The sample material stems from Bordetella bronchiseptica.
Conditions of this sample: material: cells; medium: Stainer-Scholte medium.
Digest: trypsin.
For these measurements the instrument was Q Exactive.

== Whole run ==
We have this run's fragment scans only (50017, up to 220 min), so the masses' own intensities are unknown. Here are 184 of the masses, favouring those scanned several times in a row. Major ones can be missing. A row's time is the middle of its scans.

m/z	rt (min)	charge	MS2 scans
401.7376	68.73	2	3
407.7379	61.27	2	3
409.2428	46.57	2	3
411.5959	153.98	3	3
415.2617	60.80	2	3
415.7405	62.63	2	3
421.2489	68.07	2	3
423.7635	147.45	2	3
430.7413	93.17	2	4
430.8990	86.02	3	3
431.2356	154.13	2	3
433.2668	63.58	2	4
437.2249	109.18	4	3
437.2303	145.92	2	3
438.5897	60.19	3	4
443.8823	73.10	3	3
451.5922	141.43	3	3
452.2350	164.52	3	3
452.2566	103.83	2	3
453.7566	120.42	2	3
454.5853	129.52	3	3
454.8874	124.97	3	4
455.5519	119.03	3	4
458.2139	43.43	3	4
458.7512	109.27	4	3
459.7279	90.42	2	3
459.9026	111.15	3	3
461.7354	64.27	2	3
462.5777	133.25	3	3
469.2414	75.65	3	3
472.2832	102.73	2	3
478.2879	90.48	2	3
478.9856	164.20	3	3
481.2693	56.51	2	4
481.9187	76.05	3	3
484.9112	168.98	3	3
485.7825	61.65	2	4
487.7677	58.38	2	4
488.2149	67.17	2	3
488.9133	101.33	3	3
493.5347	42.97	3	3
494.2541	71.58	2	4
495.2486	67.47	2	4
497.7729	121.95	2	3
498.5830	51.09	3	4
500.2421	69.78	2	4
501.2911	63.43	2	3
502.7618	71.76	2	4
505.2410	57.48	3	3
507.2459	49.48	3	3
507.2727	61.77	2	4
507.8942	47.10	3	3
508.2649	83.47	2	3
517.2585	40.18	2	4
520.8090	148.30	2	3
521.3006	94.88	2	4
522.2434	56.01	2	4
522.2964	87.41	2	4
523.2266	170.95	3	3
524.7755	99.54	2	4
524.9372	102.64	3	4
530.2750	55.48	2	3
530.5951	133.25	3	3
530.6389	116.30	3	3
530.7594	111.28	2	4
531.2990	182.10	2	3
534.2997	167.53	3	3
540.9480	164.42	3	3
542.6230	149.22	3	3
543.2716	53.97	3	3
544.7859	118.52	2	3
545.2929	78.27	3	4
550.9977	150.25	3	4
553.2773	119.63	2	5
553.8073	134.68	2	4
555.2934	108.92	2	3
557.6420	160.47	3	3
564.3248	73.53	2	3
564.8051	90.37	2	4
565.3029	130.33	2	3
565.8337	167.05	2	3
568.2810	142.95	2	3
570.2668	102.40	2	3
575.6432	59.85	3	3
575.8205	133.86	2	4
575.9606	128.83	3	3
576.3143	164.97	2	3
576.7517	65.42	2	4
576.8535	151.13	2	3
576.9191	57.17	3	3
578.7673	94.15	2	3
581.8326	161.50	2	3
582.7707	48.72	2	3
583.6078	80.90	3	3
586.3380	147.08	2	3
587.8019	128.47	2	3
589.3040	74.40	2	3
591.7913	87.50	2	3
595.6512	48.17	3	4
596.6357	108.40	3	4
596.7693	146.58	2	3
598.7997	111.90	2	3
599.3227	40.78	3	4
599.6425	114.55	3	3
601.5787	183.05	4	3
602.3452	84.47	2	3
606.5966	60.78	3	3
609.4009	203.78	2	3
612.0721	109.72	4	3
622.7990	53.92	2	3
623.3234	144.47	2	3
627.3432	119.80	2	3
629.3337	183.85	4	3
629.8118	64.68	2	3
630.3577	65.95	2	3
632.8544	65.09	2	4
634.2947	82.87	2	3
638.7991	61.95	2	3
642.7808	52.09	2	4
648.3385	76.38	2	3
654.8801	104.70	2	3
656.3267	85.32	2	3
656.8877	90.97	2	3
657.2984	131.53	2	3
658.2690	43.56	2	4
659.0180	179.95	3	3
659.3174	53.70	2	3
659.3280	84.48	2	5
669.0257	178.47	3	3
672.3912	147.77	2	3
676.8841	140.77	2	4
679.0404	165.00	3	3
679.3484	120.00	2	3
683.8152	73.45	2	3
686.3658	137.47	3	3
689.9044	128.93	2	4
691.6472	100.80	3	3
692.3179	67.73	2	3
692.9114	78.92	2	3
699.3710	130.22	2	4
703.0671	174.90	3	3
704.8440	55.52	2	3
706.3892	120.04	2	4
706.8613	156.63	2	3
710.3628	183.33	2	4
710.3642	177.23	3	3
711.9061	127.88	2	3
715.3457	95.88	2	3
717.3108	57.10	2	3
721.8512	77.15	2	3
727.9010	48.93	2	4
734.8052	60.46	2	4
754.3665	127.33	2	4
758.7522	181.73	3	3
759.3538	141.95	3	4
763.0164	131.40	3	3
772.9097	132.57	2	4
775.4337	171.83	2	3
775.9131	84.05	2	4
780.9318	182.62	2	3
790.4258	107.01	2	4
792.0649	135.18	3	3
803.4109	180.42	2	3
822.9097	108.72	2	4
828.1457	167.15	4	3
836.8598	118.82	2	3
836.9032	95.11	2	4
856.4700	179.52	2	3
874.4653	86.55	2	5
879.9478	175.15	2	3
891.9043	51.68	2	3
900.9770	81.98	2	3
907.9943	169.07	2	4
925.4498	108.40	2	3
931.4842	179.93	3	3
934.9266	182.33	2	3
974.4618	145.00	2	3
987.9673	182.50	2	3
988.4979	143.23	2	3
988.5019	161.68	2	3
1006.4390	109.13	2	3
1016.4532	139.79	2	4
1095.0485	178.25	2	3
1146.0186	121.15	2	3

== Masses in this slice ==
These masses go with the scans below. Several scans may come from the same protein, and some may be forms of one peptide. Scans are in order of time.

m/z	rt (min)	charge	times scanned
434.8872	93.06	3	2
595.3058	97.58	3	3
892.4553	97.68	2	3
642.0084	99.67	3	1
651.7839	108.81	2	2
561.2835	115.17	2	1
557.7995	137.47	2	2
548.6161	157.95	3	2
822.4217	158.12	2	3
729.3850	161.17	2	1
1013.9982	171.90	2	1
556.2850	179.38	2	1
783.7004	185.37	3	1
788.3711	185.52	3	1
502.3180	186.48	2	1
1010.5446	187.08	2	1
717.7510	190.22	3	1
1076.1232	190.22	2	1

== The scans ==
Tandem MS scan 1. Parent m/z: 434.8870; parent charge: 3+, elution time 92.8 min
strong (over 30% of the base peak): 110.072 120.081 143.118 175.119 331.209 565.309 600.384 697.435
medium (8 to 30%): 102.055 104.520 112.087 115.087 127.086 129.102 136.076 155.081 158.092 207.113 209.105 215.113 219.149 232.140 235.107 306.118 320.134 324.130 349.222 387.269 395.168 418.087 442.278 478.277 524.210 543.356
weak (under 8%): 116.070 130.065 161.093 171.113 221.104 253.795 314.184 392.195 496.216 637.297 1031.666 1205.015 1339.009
Annotated peaks:
y1 +R: 175.119
y2 +G: 232.140
y3 +V: 331.209
y4 +F: 478.277
y5 +S: 565.309
b3 +GEH: 324.130
b4 +A: 395.168
b5 +E: 524.210
b6 +I: 637.297
y1-NH3: 158.092
y2-NH3: 215.113
y3-NH3: 314.184
b3-H2O: 306.118
a5: 496.216
SF-CO internal: 207.113
HA internal: 209.105
SF internal: 235.107
imm. E: 102.055
imm. H: 110.072
imm. R-NH3: 112.087
imm. F: 120.081
Best hit: GEHAEITSFVGR
Posterior probability: 0.99

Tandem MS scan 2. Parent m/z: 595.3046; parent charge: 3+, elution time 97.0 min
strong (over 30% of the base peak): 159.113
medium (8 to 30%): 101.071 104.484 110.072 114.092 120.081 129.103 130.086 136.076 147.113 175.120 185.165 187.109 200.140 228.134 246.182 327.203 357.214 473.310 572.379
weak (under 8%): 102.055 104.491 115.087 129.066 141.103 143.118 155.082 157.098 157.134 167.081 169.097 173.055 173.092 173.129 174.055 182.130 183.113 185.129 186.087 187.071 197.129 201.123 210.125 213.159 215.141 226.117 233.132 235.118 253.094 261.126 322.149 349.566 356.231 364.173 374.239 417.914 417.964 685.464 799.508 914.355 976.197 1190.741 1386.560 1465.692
Annotated peaks:
y1 +K: 147.113
y2 +V: 246.182
y3 +Q: 374.239
y4 +V: 473.310
y5 +V: 572.379
y6 +L: 685.464
y7 +N: 799.508
b2 +SV: 187.109
y1-H2O: 129.103
y1-NH3: 130.086
y3-H2O: 356.231
y3-NH3: 357.214
b2-H2O: 169.097
a2: 159.113
GA internal: 129.066
LV-CO internal: 185.165
AN internal: 186.087
NL-CO internal: 200.140
LV internal: 213.159
NL internal: 228.134
PH internal: 235.118
HD internal: 253.094
SPH internal: 322.149
NLV internal: 327.203
imm. Q: 101.071
imm. H: 110.072
Best hit: SVSPHDSM(ox)GANLVVQVK
Posterior probability: 0.99

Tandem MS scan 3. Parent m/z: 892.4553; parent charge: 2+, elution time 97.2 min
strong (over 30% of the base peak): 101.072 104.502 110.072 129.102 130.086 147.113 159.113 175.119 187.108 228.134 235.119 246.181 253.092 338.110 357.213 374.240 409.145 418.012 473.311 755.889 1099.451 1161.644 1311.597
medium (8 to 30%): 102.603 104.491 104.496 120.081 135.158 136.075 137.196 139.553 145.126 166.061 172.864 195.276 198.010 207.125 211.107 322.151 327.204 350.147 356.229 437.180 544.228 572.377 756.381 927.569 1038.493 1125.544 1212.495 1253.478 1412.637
Same neutral mass as scan 2, in a different charge state and at about the same time. Shared peaks include scan 2's b2, y1, y2, y3, y4 and y5.
Annotated peaks:
y1 +K: 147.113
y2 +V: 246.181
y3 +Q: 374.240
y4 +V: 473.311
y5 +V: 572.377
y9: 927.569
y14(2+): 755.889
b2 +SV: 187.108
b11: 1099.451
b13 +LV: 1311.597
y1-H2O: 129.102
y1-NH3: 130.086
y3-H2O: 356.229
y3-NH3: 357.213
a2: 159.113
PH-CO internal: 207.125
NL internal: 228.134
PH internal: 235.119
HD internal: 253.092
SPH internal: 322.151
NLV internal: 327.204
PHD internal: 350.147
SPHD internal: 437.180
imm. Q: 101.072
imm. H: 110.072
Best hit: SVSPHDSM(ox)GANLVVQVK
Posterior probability: 0.99

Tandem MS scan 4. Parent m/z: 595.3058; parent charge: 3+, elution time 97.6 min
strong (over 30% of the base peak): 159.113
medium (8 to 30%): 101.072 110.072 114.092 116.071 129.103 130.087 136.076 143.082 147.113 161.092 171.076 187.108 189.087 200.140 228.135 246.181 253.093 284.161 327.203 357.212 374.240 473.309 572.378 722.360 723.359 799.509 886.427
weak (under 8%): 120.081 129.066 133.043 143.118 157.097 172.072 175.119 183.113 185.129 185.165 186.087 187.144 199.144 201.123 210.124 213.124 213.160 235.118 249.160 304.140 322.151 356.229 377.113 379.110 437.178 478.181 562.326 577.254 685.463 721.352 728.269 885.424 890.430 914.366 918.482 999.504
The same neutral mass as scan 3, at another charge and at about the same time. Recurring here: scan 3's b2, y1, y2, y3, y4 and y5.
Annotated peaks:
y1 +K: 147.113
y2 +V: 246.181
y3 +Q: 374.240
y4 +V: 473.309
y5 +V: 572.378
y6 +L: 685.463
y7 +N: 799.509
b2 +SV: 187.108
b9: 914.366
y1-H2O: 129.103
y1-NH3: 130.087
y3-H2O: 356.229
y3-NH3: 357.212
a2: 159.113
GA internal: 129.066
LV-CO internal: 185.165
AN internal: 186.087
VV internal: 199.144
NL-CO internal: 200.140
LV internal: 213.160
NL internal: 228.135
PH internal: 235.118
HD internal: 253.093
VSP internal: 284.161
SPH-H2O internal: 304.140
SPH internal: 322.151
NLV internal: 327.203
SPHD internal: 437.178
imm. Q: 101.072
imm. H: 110.072
Best hit: SVSPHDSM(ox)GANLVVQVK
Posterior probability: 0.99

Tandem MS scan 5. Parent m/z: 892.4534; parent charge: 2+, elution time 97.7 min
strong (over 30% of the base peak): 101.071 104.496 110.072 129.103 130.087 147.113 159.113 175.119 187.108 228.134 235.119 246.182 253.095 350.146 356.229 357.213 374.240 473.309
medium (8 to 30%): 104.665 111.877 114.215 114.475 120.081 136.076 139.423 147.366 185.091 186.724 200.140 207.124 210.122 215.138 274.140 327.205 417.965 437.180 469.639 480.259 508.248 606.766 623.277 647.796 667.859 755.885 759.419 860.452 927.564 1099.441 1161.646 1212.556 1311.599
The same neutral mass as scan 2, at another charge. Recurring here: scan 2's b2, y1, y2, y3 and y4.
Annotated peaks:
y1 +K: 147.113
y2 +V: 246.182
y3 +Q: 374.240
y4 +V: 473.309
y9: 927.564
y14(2+): 755.885
b2 +SV: 187.108
b3 +S: 274.140
b5 +PH: 508.248
b6 +D: 623.277
b11: 1099.441
b12(2+) +L: 606.766
b13 +V: 1311.599
y1-H2O: 129.103
y1-NH3: 130.087
y3-H2O: 356.229
y3-NH3: 357.213
b13-NH3(2+): 647.796
a2: 159.113
a5: 480.259
precursor-CH4SO(2+): 860.452
SP internal: 185.091
NL-CO internal: 200.140
PH-CO internal: 207.124
NL internal: 228.134
PH internal: 235.119
HD internal: 253.095
NLV internal: 327.205
PHD internal: 350.146
SPHD internal: 437.180
imm. Q: 101.071
imm. H: 110.072
Best hit: SVSPHDSM(ox)GANLVVQVK
Posterior probability: 0.99

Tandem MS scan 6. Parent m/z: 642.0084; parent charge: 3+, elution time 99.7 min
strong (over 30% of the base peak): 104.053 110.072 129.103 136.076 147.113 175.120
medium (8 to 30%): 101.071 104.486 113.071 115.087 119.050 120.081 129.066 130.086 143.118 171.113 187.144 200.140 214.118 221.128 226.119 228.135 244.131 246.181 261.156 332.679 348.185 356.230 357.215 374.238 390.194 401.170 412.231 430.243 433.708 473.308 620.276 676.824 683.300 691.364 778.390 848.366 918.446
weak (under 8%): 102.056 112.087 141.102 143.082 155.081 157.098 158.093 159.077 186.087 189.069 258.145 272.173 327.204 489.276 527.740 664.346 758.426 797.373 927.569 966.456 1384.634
Relative to scan 3, the neutral mass is about 140.11 Da heavier. Recurring here: scan 3's y1, y2, y3, y4 and y9.
Annotated peaks:
y1 +K: 147.113
y2 +V: 246.181
y3 +Q: 374.238
y4 +V: 473.308
y9: 927.569
b4: 430.243
b6 +PH: 664.346
b6(2+): 332.679
b7(2+) +D: 390.194
b8(2+) +S: 433.708
b10(2+) +MG: 527.740
b12(2+) +AN: 620.276
b13(2+) +L: 676.824
y1-H2O: 129.103
y1-NH3: 130.086
y3-H2O: 356.230
y3-NH3: 357.215
b4-H2O: 412.231
NLV internal: 327.204
imm. Q: 101.071
imm. M: 104.053
imm. H: 110.072
imm. R-NH3: 112.087
Best hit: RSVSPHDSMGANLVVQVK
Posterior probability: 0.99

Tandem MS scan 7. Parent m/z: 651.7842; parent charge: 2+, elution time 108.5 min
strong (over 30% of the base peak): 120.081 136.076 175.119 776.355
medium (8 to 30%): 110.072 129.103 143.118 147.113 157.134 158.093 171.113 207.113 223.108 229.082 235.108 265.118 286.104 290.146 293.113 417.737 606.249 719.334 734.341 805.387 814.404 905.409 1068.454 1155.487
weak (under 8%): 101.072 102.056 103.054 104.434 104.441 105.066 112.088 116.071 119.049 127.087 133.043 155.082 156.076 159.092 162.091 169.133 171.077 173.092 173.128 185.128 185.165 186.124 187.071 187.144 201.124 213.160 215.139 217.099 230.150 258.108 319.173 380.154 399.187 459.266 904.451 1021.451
Annotated peaks:
y1 +R: 175.119
y2 +D: 290.146
y5 +NSD: 606.249
y6 +L: 719.334
y7 +G: 776.355
y9 +YE: 1068.454
y10 +S: 1155.487
b2 +FS: 235.108
y1-NH3: 158.093
b2-H2O: 217.099
a2: 207.113
GL-CO internal: 143.118
GL internal: 171.113
EG internal: 187.071
YE-CO internal: 265.118
YE internal: 293.113
imm. E: 102.056
imm. R-NH3: 112.088
imm. F: 120.081
imm. Y: 136.076
Best hit: FSYEGLNSDDR
Posterior probability: 0.99

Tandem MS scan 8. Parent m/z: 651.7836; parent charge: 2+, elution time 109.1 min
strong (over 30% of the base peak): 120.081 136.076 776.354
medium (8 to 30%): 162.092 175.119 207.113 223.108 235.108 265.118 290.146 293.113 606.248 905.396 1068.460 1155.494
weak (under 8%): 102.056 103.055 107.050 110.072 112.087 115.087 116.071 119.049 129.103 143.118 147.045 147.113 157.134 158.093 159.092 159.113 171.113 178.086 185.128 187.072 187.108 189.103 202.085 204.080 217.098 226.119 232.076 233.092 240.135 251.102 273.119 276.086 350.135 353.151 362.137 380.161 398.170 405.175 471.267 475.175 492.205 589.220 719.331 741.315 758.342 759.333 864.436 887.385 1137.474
Same precursor as scan 7. Recurring here: scan 7's b2, y1, y2, y5, y6, y7, y9 and y10.
Annotated peaks:
y1 +R: 175.119
y2 +D: 290.146
y3 +D: 405.175
y4 +S: 492.205
y5 +N: 606.248
y6 +L: 719.331
y7 +G: 776.354
y8 +E: 905.396
y9 +Y: 1068.460
y10 +S: 1155.494
b2 +FS: 235.108
b3 +Y: 398.170
y1-NH3: 158.093
y2-NH3: 273.119
y4-NH3: 475.175
y5-NH3: 589.220
y7-H2O: 758.342
y7-NH3: 759.333
y8-H2O: 887.385
y10-H2O: 1137.474
b2-H2O: 217.098
b3-H2O: 380.161
a2: 207.113
GL-CO internal: 143.118
GL internal: 171.113
EG internal: 187.072
NS internal: 202.085
SY-CO internal: 223.108
SY-H2O internal: 233.092
SY internal: 251.102
YE-CO internal: 265.118
YE internal: 293.113
YEG internal: 350.135
imm. E: 102.056
imm. R-NH3: 112.087
imm. F: 120.081
imm. Y: 136.076
Best hit: FSYEGLNSDDR
Posterior probability: 0.99

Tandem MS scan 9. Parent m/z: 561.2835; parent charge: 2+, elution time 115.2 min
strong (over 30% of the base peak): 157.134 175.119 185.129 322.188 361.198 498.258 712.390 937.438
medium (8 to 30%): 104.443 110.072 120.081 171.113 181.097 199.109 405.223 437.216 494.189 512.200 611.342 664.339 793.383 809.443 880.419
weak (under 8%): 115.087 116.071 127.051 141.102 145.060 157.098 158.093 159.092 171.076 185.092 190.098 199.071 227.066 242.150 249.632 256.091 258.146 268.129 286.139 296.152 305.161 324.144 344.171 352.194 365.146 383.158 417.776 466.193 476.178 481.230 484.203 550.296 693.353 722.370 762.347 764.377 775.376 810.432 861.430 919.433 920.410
Annotated peaks:
y1 +R: 175.119
y2 +F: 322.188
y3 +D: 437.216
y4 +I: 550.296
y5 +N: 664.339
y6 +E: 793.383
y7 +S: 880.419
y8 +G: 937.438
b2 +AL: 185.129
b3 +G: 242.150
y1-NH3: 158.093
y2-NH3: 305.161
y6-H2O: 775.376
y8-H2O: 919.433
y8-NH3: 920.410
a2: 157.134
GS-H2O internal: 127.051
GS internal: 145.060
LG internal: 171.113
LGS internal: 258.146
imm. F: 120.081
Best hit: ALGSENIDFR
Posterior probability: 0.99

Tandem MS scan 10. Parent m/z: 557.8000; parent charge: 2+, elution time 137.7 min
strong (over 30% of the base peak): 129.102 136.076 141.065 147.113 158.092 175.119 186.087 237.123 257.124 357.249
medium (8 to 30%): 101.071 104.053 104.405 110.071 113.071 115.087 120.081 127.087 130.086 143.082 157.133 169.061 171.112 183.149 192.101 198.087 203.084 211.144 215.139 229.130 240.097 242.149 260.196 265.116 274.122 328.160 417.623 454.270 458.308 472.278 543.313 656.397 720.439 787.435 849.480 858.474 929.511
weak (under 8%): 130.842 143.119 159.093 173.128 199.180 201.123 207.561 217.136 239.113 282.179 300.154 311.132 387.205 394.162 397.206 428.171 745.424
Annotated peaks:
y1 +K: 147.113
y2 +L: 260.196
y3 +P: 357.249
y4 +D: 472.278
y5 +A: 543.313
y6 +L: 656.397
y7 +M: 787.435
y8 +A: 858.474
y9 +A: 929.511
b2 +NA: 186.087
b3 +A: 257.124
b4 +A: 328.160
y1-H2O: 129.102
y1-NH3: 130.086
y4-H2O: 454.270
b2-NH3: 169.061
b3-H2O: 239.113
b3-NH3: 240.097
b4-NH3: 311.132
a2: 158.092
a3: 229.130
AA-CO internal: 115.087
AA internal: 143.082
PL-CO internal: 183.149
AM internal: 203.084
PL internal: 211.144
AAM internal: 274.122
LAD internal: 300.154
AAML internal: 387.205
LADP internal: 397.206
imm. M: 104.053
a2 13C: 159.093
Best hit: NAAAMLADPLK
Posterior probability: 0.99
Looks chimeric with: TYEYVVALR, 2+, precursor 557.30. Ions: y1 175.119, b2 265.116, b3 394.162, y4 458.308, y6 720.439, y7 849.480

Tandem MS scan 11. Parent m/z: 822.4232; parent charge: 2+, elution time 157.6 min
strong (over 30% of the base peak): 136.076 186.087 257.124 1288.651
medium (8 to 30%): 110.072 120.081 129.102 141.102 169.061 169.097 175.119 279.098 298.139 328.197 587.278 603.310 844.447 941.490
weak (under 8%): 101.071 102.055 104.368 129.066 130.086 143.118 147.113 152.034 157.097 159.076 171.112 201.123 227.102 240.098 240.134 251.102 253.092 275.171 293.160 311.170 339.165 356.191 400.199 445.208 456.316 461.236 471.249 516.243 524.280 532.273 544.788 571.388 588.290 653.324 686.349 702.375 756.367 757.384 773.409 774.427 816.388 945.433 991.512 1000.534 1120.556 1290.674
Annotated peaks:
y1 +K: 147.113
y3 +GA: 275.171
y5 +GE: 461.236
y6 +A: 532.273
y7 +A: 603.310
y8 +V: 702.375
y9 +A: 773.409
y10 +A: 844.447
y11 +F: 991.512
y12 +E: 1120.556
y14 +PA: 1288.651
b2 +GQ: 186.087
b3 +A: 257.124
b4 +V: 356.191
b6 +PA: 524.280
b7 +E: 653.324
y1-H2O: 129.102
y1-NH3: 130.086
y2-NH3: 201.123
b2-NH3: 169.061
b3-NH3: 240.098
b4-NH3: 339.165
a4: 328.197
AG internal: 129.066
PA-CO internal: 141.102
AV-CO internal: 143.118
PA internal: 169.097
AV internal: 171.112
PAE internal: 298.139
PAEF internal: 445.208
PAEFA internal: 516.243
PAEFAA internal: 587.278
imm. Q: 101.071
imm. E: 102.055
imm. F: 120.081
Best hit: GQAVPAEFAAVAAGEGAK
Posterior probability: 0.99

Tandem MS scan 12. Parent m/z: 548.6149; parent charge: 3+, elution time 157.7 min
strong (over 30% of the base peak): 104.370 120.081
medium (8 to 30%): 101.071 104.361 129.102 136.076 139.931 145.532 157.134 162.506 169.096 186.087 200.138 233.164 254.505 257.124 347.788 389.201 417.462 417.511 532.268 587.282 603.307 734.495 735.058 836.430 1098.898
Same neutral mass as scan 11, at another charge and at about the same time. The peaks in common include scan 11's b2, b3, y6 and y7.
Annotated peaks:
y6: 532.268
y7 +A: 603.307
b2 +GQ: 186.087
b3 +A: 257.124
y1-H2O: 129.102
y2-H2O: 200.138
PAEFAA internal: 587.282
imm. Q: 101.071
imm. F: 120.081
Best hit: GQAVPAEFAAVAAGEGAK
Posterior probability: 0.60
Other contenders: something else - 0.40

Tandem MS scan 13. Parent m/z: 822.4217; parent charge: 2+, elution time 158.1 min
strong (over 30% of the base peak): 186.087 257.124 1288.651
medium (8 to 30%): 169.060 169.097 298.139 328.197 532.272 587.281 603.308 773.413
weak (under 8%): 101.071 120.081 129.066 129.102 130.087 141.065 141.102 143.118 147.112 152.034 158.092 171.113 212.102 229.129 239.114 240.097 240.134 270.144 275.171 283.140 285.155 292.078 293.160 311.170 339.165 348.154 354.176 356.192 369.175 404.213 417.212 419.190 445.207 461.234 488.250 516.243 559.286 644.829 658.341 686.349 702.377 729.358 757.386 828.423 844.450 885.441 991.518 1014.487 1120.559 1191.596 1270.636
The same precursor as scan 11. Shared peaks include that scan's y6, y7, y8, y9, y10, y11, y12 and y14.
Annotated peaks:
y1 +K: 147.112
y3 +GA: 275.171
y4 +E: 404.213
y5 +G: 461.234
y6 +A: 532.272
y7 +A: 603.308
y8 +V: 702.377
y9 +A: 773.413
y10 +A: 844.450
y11 +F: 991.518
y12 +E: 1120.559
y13 +A: 1191.596
y14 +P: 1288.651
y14(2+): 644.829
b2 +GQ: 186.087
b3 +A: 257.124
b4 +V: 356.192
y1-H2O: 129.102
y1-NH3: 130.087
y14-H2O: 1270.636
b2-NH3: 169.060
b3-H2O: 239.114
b3-NH3: 240.097
b4-NH3: 339.165
a2: 158.092
a3: 229.129
a4: 328.197
AG internal: 129.066
PA-CO internal: 141.102
AV-CO internal: 143.118
PA internal: 169.097
AV internal: 171.113
PAE internal: 298.139
AEF internal: 348.154
AEFA internal: 419.190
PAEF internal: 445.207
PAEFA internal: 516.243
PAEFAA internal: 587.281
imm. Q: 101.071
imm. F: 120.081
Best hit: GQAVPAEFAAVAAGEGAK
Posterior probability: 0.99

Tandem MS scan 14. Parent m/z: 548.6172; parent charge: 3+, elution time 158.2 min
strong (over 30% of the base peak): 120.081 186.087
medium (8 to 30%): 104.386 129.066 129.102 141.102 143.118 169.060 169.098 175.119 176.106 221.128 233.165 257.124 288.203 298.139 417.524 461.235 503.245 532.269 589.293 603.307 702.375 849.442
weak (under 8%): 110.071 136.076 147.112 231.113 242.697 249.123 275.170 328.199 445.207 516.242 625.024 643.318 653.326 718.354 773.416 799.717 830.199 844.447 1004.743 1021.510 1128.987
The same neutral mass as scan 13, at another charge and at about the same time. Shared peaks include that scan's y1, y3, y5, y6, y7, y8, y9 and y10.
Annotated peaks:
y1 +K: 147.112
y3 +GA: 275.170
y5 +GE: 461.235
y6 +A: 532.269
y7 +A: 603.307
y8 +V: 702.375
y9 +A: 773.416
y10 +A: 844.447
b2 +GQ: 186.087
b3 +A: 257.124
b7: 653.326
y1-H2O: 129.102
b2-NH3: 169.060
AG internal: 129.066
PA-CO internal: 141.102
PA internal: 169.098
PAE internal: 298.139
PAEF internal: 445.207
PAEFA internal: 516.242
imm. F: 120.081
Best hit: GQAVPAEFAAVAAGEGAK
Posterior probability: 0.99

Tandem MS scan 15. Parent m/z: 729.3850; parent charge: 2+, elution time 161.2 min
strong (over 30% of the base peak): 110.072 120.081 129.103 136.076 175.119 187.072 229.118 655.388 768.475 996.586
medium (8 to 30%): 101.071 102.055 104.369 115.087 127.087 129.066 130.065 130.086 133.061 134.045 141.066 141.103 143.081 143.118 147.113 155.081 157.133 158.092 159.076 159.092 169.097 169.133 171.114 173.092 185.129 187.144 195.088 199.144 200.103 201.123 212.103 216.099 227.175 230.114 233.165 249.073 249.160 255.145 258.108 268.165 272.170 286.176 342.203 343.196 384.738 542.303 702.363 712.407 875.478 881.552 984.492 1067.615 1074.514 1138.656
Annotated peaks:
y1 +D: 134.045
y2 +D: 249.073
b5: 542.303
b6 +L: 655.388
b7 +L: 768.475
b7(2+): 384.738
b8 +L: 881.552
b9 +D: 996.586
b10 +A: 1067.615
b11 +A: 1138.656
imm. Q: 101.071
Best hit: RGTQVLLLDAAADD
Posterior probability: 0.99

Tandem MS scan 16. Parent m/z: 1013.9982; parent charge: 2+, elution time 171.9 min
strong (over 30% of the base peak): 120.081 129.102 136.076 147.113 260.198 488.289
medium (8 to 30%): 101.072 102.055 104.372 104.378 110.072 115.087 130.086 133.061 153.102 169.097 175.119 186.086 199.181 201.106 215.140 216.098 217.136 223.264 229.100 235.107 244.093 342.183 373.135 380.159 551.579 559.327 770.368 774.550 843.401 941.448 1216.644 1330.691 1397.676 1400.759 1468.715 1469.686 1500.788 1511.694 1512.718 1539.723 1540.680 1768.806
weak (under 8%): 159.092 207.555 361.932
Relative to scan 7, this peptide measures about 724.43 Da heavier. Shared peaks include that scan's b2. Moved by the same mass: that scan's y5 to 1330.691 (y12 here), y7 to 1500.788 (y14 here).
Annotated peaks:
y1 +K: 147.113
y2 +I: 260.198
y4 +PM: 488.289
y5 +A: 559.327
y11: 1216.644
y12 +N: 1330.691
y14 +GL: 1500.788
b2 +FS: 235.107
b14: 1539.723
b14(2+): 770.368
y1-H2O: 129.102
y1-NH3: 130.086
b3-H2O: 380.159
AP internal: 169.097
PM-CO internal: 201.106
PM internal: 229.100
PMI internal: 342.183
imm. E: 102.055
imm. F: 120.081
imm. Y: 136.076
Best hit: FSYEGLNSDDRLAAPMIK
Posterior probability: 0.90

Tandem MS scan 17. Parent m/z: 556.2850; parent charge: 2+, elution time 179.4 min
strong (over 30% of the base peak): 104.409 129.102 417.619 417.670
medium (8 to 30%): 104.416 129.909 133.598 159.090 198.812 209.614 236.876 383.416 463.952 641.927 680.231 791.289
Annotated peaks: none
Best hit: KDHPLM(ox)AQR
Posterior probability: 0.50
Other contenders: something else - 0.50

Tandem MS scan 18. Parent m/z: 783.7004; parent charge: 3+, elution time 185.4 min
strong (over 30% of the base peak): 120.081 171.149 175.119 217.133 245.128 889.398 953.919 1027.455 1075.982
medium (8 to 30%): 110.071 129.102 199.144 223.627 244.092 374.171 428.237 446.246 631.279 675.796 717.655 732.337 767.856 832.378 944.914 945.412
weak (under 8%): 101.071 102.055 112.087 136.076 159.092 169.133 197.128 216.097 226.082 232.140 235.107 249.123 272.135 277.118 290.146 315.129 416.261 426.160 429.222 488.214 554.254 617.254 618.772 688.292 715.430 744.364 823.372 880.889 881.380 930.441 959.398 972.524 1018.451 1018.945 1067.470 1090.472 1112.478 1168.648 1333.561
Annotated peaks:
y1 +R: 175.119
y2 +D: 290.146
y3 +R: 446.246
y3(2+): 223.627
y8(2+): 554.254
y9(2+) +E: 618.772
y10(2+) +N: 675.796
y11(2+) +L: 732.337
y12(2+) +A: 767.856
y13(2+) +E: 832.378
y14(2+) +N: 889.398
y15(2+) +E: 953.919
y16(2+) +F: 1027.455
y17(2+) +P: 1075.982
y17(3+): 717.655
b2 +VV: 199.144
y2-H2O: 272.135
y3-H2O: 428.237
y3-NH3: 429.222
y5-NH3: 631.279
y6-NH3: 744.364
y7-NH3: 930.441
y8-NH3: 1090.472
y10-NH3: 1333.561
y13-H2O(2+): 823.372
y14-NH3(2+): 880.889
y15-H2O(2+): 944.914
y15-NH3(2+): 945.412
y16-H2O(2+): 1018.451
y16-NH3(2+): 1018.945
y17-NH3(2+): 1067.470
a2: 171.149
VP-CO internal: 169.133
VP internal: 197.128
EN-CO internal: 216.097
PF-CO internal: 217.133
EN-H2O internal: 226.082
EN internal: 244.092
PF internal: 245.128
FE-CO internal: 249.123
FE internal: 277.118
NEA internal: 315.129
PFE internal: 374.171
PFEN internal: 488.214
PFENE internal: 617.254
PFENEA internal: 688.292
imm. E: 102.055
imm. R-NH3: 112.087
imm. F: 120.081
imm. W: 159.092
Best hit: VVPFENEALNEC(cam)WISDRDR
Posterior probability: 0.99

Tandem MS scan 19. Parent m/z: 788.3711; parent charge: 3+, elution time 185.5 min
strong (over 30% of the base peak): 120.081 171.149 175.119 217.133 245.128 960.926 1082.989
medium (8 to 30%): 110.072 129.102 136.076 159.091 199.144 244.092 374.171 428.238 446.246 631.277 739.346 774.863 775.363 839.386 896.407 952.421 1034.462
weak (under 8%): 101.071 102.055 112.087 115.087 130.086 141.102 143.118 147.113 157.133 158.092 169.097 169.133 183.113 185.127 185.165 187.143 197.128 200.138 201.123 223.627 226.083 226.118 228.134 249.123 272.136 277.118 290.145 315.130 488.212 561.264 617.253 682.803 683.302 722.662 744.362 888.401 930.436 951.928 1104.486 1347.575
Relative to scan 18, this peptide measures about 14.01 Da heavier. The peaks in common include that scan's b2, y1, y2, y3 and y3(2+). Moved by the same mass, divided by the ion's charge: scan 18's y10(2+) to 682.803, y11(2+) to 739.346, y12(2+) to 774.863, y13(2+) to 839.386, y14(2+) to 896.407.
Annotated peaks:
y1 +R: 175.119
y2 +D: 290.145
y3 +R: 446.246
y3(2+): 223.627
y10(2+): 682.803
y11(2+) +L: 739.346
y12(2+) +A: 774.863
y13(2+) +E: 839.386
y14(2+) +N: 896.407
y15(2+) +E: 960.926
y16(2+) +F: 1034.462
y17(2+) +P: 1082.989
b2 +VV: 199.144
y1-NH3: 158.092
y2-H2O: 272.136
y3-H2O: 428.238
y5-NH3: 631.277
y6-NH3: 744.362
y7-NH3: 930.436
y8-NH3: 1104.486
y10-NH3: 1347.575
y15-H2O(2+): 951.928
y15-NH3(2+): 952.421
a2: 171.149
AL-CO internal: 157.133
VP-CO internal: 169.133
IS-H2O internal: 183.113
AL internal: 185.127
VP internal: 197.128
LN-CO internal: 200.138
IS internal: 201.123
PF-CO internal: 217.133
EN-H2O internal: 226.083
LN internal: 228.134
EN internal: 244.092
PF internal: 245.128
FE-CO internal: 249.123
FE internal: 277.118
NEA internal: 315.130
PFE internal: 374.171
PFEN internal: 488.212
PFENE internal: 617.253
imm. E: 102.055
imm. R-NH3: 112.087
imm. F: 120.081
imm. W: 159.091
y10(2+) 13C: 683.302
y12(2+) 13C: 775.363
Best hit: VVPFENEALNEC(pam)WISDRDR
Posterior probability: 0.75
Other contenders: something else - 0.25

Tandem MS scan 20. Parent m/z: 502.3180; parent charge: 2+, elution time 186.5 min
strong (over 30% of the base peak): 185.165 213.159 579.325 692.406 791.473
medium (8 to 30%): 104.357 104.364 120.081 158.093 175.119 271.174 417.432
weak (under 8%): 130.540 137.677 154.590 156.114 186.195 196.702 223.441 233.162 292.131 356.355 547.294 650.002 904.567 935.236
Annotated peaks:
y1 +R: 175.119
y5: 579.325
y6 +I: 692.406
y7 +V: 791.473
y8 +L: 904.567
b2 +VL: 213.159
y1-NH3: 158.093
y2-NH3: 271.174
a2: 185.165
GSF internal: 292.131
imm. F: 120.081
Best hit: VLVIGSFLR
Posterior probability: 0.99

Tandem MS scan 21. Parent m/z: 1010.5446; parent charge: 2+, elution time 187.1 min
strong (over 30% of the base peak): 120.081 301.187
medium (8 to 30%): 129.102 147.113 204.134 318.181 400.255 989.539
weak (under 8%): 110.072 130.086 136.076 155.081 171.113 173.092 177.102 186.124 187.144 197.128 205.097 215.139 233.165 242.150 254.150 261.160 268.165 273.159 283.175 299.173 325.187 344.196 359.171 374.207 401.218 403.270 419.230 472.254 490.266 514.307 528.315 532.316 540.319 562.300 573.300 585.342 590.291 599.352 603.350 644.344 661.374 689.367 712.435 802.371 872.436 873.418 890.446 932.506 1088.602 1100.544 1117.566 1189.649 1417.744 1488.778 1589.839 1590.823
Annotated peaks:
y1 +K: 147.113
y2 +G: 204.134
y3 +P: 301.187
y4 +V: 400.255
y6 +GA: 528.315
y7 +A: 599.352
y8 +L: 712.435
y11 +GGY: 989.539
y12 +V: 1088.602
y13 +T: 1189.649
y16 +GGN: 1417.744
y17 +A: 1488.778
y18 +T: 1589.839
b2 +LG: 171.113
b3 +F: 318.181
b5 +LT: 532.316
b6 +A: 603.350
y1-H2O: 129.102
y1-NH3: 130.086
y2-H2O: 186.124
y3-H2O: 283.175
b5-H2O: 514.307
b6-H2O: 585.342
PG internal: 155.081
TA internal: 173.092
GF-CO internal: 177.102
LT-CO internal: 187.144
VP internal: 197.128
GF internal: 205.097
LT internal: 215.139
FL-CO internal: 233.165
LAG internal: 242.150
VPG internal: 254.150
FL internal: 261.160
AVP internal: 268.165
AGAV internal: 299.173
GAVP internal: 325.187
GFLT internal: 419.230
imm. F: 120.081
imm. Y: 136.076
Best hit: LGFLTAGGNTVGGYLAGAVPGK
Posterior probability: 0.99

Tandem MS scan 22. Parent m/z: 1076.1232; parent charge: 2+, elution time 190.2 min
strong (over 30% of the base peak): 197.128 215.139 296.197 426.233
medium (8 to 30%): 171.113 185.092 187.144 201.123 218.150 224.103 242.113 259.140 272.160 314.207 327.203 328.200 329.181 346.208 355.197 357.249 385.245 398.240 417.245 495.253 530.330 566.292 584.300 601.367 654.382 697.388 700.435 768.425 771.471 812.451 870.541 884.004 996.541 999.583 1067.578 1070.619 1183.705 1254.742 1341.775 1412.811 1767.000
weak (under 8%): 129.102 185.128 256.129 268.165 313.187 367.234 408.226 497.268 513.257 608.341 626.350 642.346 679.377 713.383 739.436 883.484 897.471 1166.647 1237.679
Annotated peaks:
y2 +AK: 218.150
y3 +Q: 346.208
y4 +A: 417.245
y5 +L: 530.330
y6 +A: 601.367
y7 +V: 700.435
y8 +A: 771.471
y9 +V: 870.541
y10 +E: 999.583
y11 +A: 1070.619
y12 +L: 1183.705
y13 +A: 1254.742
y14 +S: 1341.775
y15 +A: 1412.811
y19: 1767.000
y19(2+): 884.004
b2 +LT: 215.139
b3 +V: 314.207
b4 +A: 385.245
b7 +PSG: 626.350
b8 +L: 739.436
y1-H2O: 129.102
y2-NH3: 201.123
y3-H2O: 328.200
y3-NH3: 329.181
b2-H2O: 197.128
b3-H2O: 296.197
b4-H2O: 367.234
b7-H2O: 608.341
a2: 187.144
a4: 357.249
VA internal: 171.113
PS internal: 185.092
LA internal: 185.128
PSG-H2O internal: 224.103
PSG internal: 242.113
APS internal: 256.129
VAP internal: 268.165
TVA internal: 272.160
LAQ internal: 313.187
VAPS internal: 355.197
PSGLA internal: 426.233
Best hit: LTVAPSGLASALAEVAVALAQAK
Posterior probability: 0.99

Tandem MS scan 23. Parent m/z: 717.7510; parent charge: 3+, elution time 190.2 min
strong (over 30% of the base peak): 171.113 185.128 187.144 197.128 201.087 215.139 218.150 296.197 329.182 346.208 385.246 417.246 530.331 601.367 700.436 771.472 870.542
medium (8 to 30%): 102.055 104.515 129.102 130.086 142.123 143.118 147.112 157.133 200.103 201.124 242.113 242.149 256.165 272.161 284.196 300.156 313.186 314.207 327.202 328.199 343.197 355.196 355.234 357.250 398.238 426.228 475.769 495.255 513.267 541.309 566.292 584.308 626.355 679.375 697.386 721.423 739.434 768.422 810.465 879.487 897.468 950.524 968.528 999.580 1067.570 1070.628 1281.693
Same neutral mass as scan 22, in a different charge state and at about the same time. The peaks in common include that scan's y4, y5, y6, y7, y8, y9, y10 and y11.
Annotated peaks:
y1 +K: 147.112
y2 +A: 218.150
y3 +Q: 346.208
y4 +A: 417.246
y5 +L: 530.331
y6 +A: 601.367
y7 +V: 700.436
y8 +A: 771.472
y9 +V: 870.542
y10 +E: 999.580
y11 +A: 1070.628
b2 +LT: 215.139
b3 +V: 314.207
b4 +A: 385.246
b7 +PSG: 626.355
b8 +L: 739.434
b9 +A: 810.465
b11 +SA: 968.528
b14 +LAE: 1281.693
y1-H2O: 129.102
y1-NH3: 130.086
y2-NH3: 201.124
y3-H2O: 328.199
y3-NH3: 329.182
b2-H2O: 197.128
b3-H2O: 296.197
b8-H2O: 721.423
b10-H2O: 879.487
b11-H2O: 950.524
a2: 187.144
a4: 357.250
VA-CO internal: 143.118
LA-CO internal: 157.133
VA internal: 171.113
LA internal: 185.128
AQ internal: 200.103
AE internal: 201.087
PSG internal: 242.113
GLA internal: 242.149
ALA internal: 256.165
TVA internal: 272.161
VAL internal: 284.196
AEV internal: 300.156
LAQ internal: 313.186
LASA internal: 343.197
VAPS internal: 355.196
AVAL internal: 355.234
PSGLAS internal: 513.267
imm. E: 102.055
Best hit: LTVAPSGLASALAEVAVALAQAK
Posterior probability: 0.99

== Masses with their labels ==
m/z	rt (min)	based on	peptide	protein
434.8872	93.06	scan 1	GEHAEITSFVGR	nuoG
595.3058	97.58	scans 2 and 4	SVSPHDSM(ox)GANLVVQVK	nuoG
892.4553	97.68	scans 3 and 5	SVSPHDSM(ox)GANLVVQVK	nuoG
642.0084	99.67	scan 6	RSVSPHDSMGANLVVQVK	nuoG
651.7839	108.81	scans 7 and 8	FSYEGLNSDDR	nuoG
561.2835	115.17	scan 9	ALGSENIDFR	nuoG
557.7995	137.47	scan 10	NAAAMLADPLK	nuoG
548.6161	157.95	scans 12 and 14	GQAVPAEFAAVAAGEGAK	nuoG
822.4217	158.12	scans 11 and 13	GQAVPAEFAAVAAGEGAK	nuoG
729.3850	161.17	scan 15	RGTQVLLLDAAADD	nuoG
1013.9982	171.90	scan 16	FSYEGLNSDDRLAAPMIK	nuoG
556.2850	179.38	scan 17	KDHPLM(ox)AQR (only a guess)	nuoG, if the peptide is right
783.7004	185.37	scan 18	VVPFENEALNEC(cam)WISDRDR	nuoG
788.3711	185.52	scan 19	VVPFENEALNEC(pam)WISDRDR (uncertain)	nuoG, if the peptide is right
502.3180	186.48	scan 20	VLVIGSFLR	nuoG
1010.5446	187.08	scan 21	LGFLTAGGNTVGGYLAGAVPGK	nuoG
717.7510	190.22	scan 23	LTVAPSGLASALAEVAVALAQAK	nuoG
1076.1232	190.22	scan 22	LTVAPSGLASALAEVAVALAQAK	nuoG

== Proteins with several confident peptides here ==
- Scans 1, 2, 3, 4, 5, 6, 7, 8, 9, 10, 11, 13, 14, 15, 16, 18, 20, 21, 22 and 23: 13 peptides of NADH-quinone oxidoreductase (nuoG, A0ABR4RKZ8). These scans cover residues 172-183, 220-237, 244-280, 336-345, 376-384, 400-413, 422-462, 506-527 and 531-541 of its 775 residues. Scans 12, 17 and 19 may belong here too.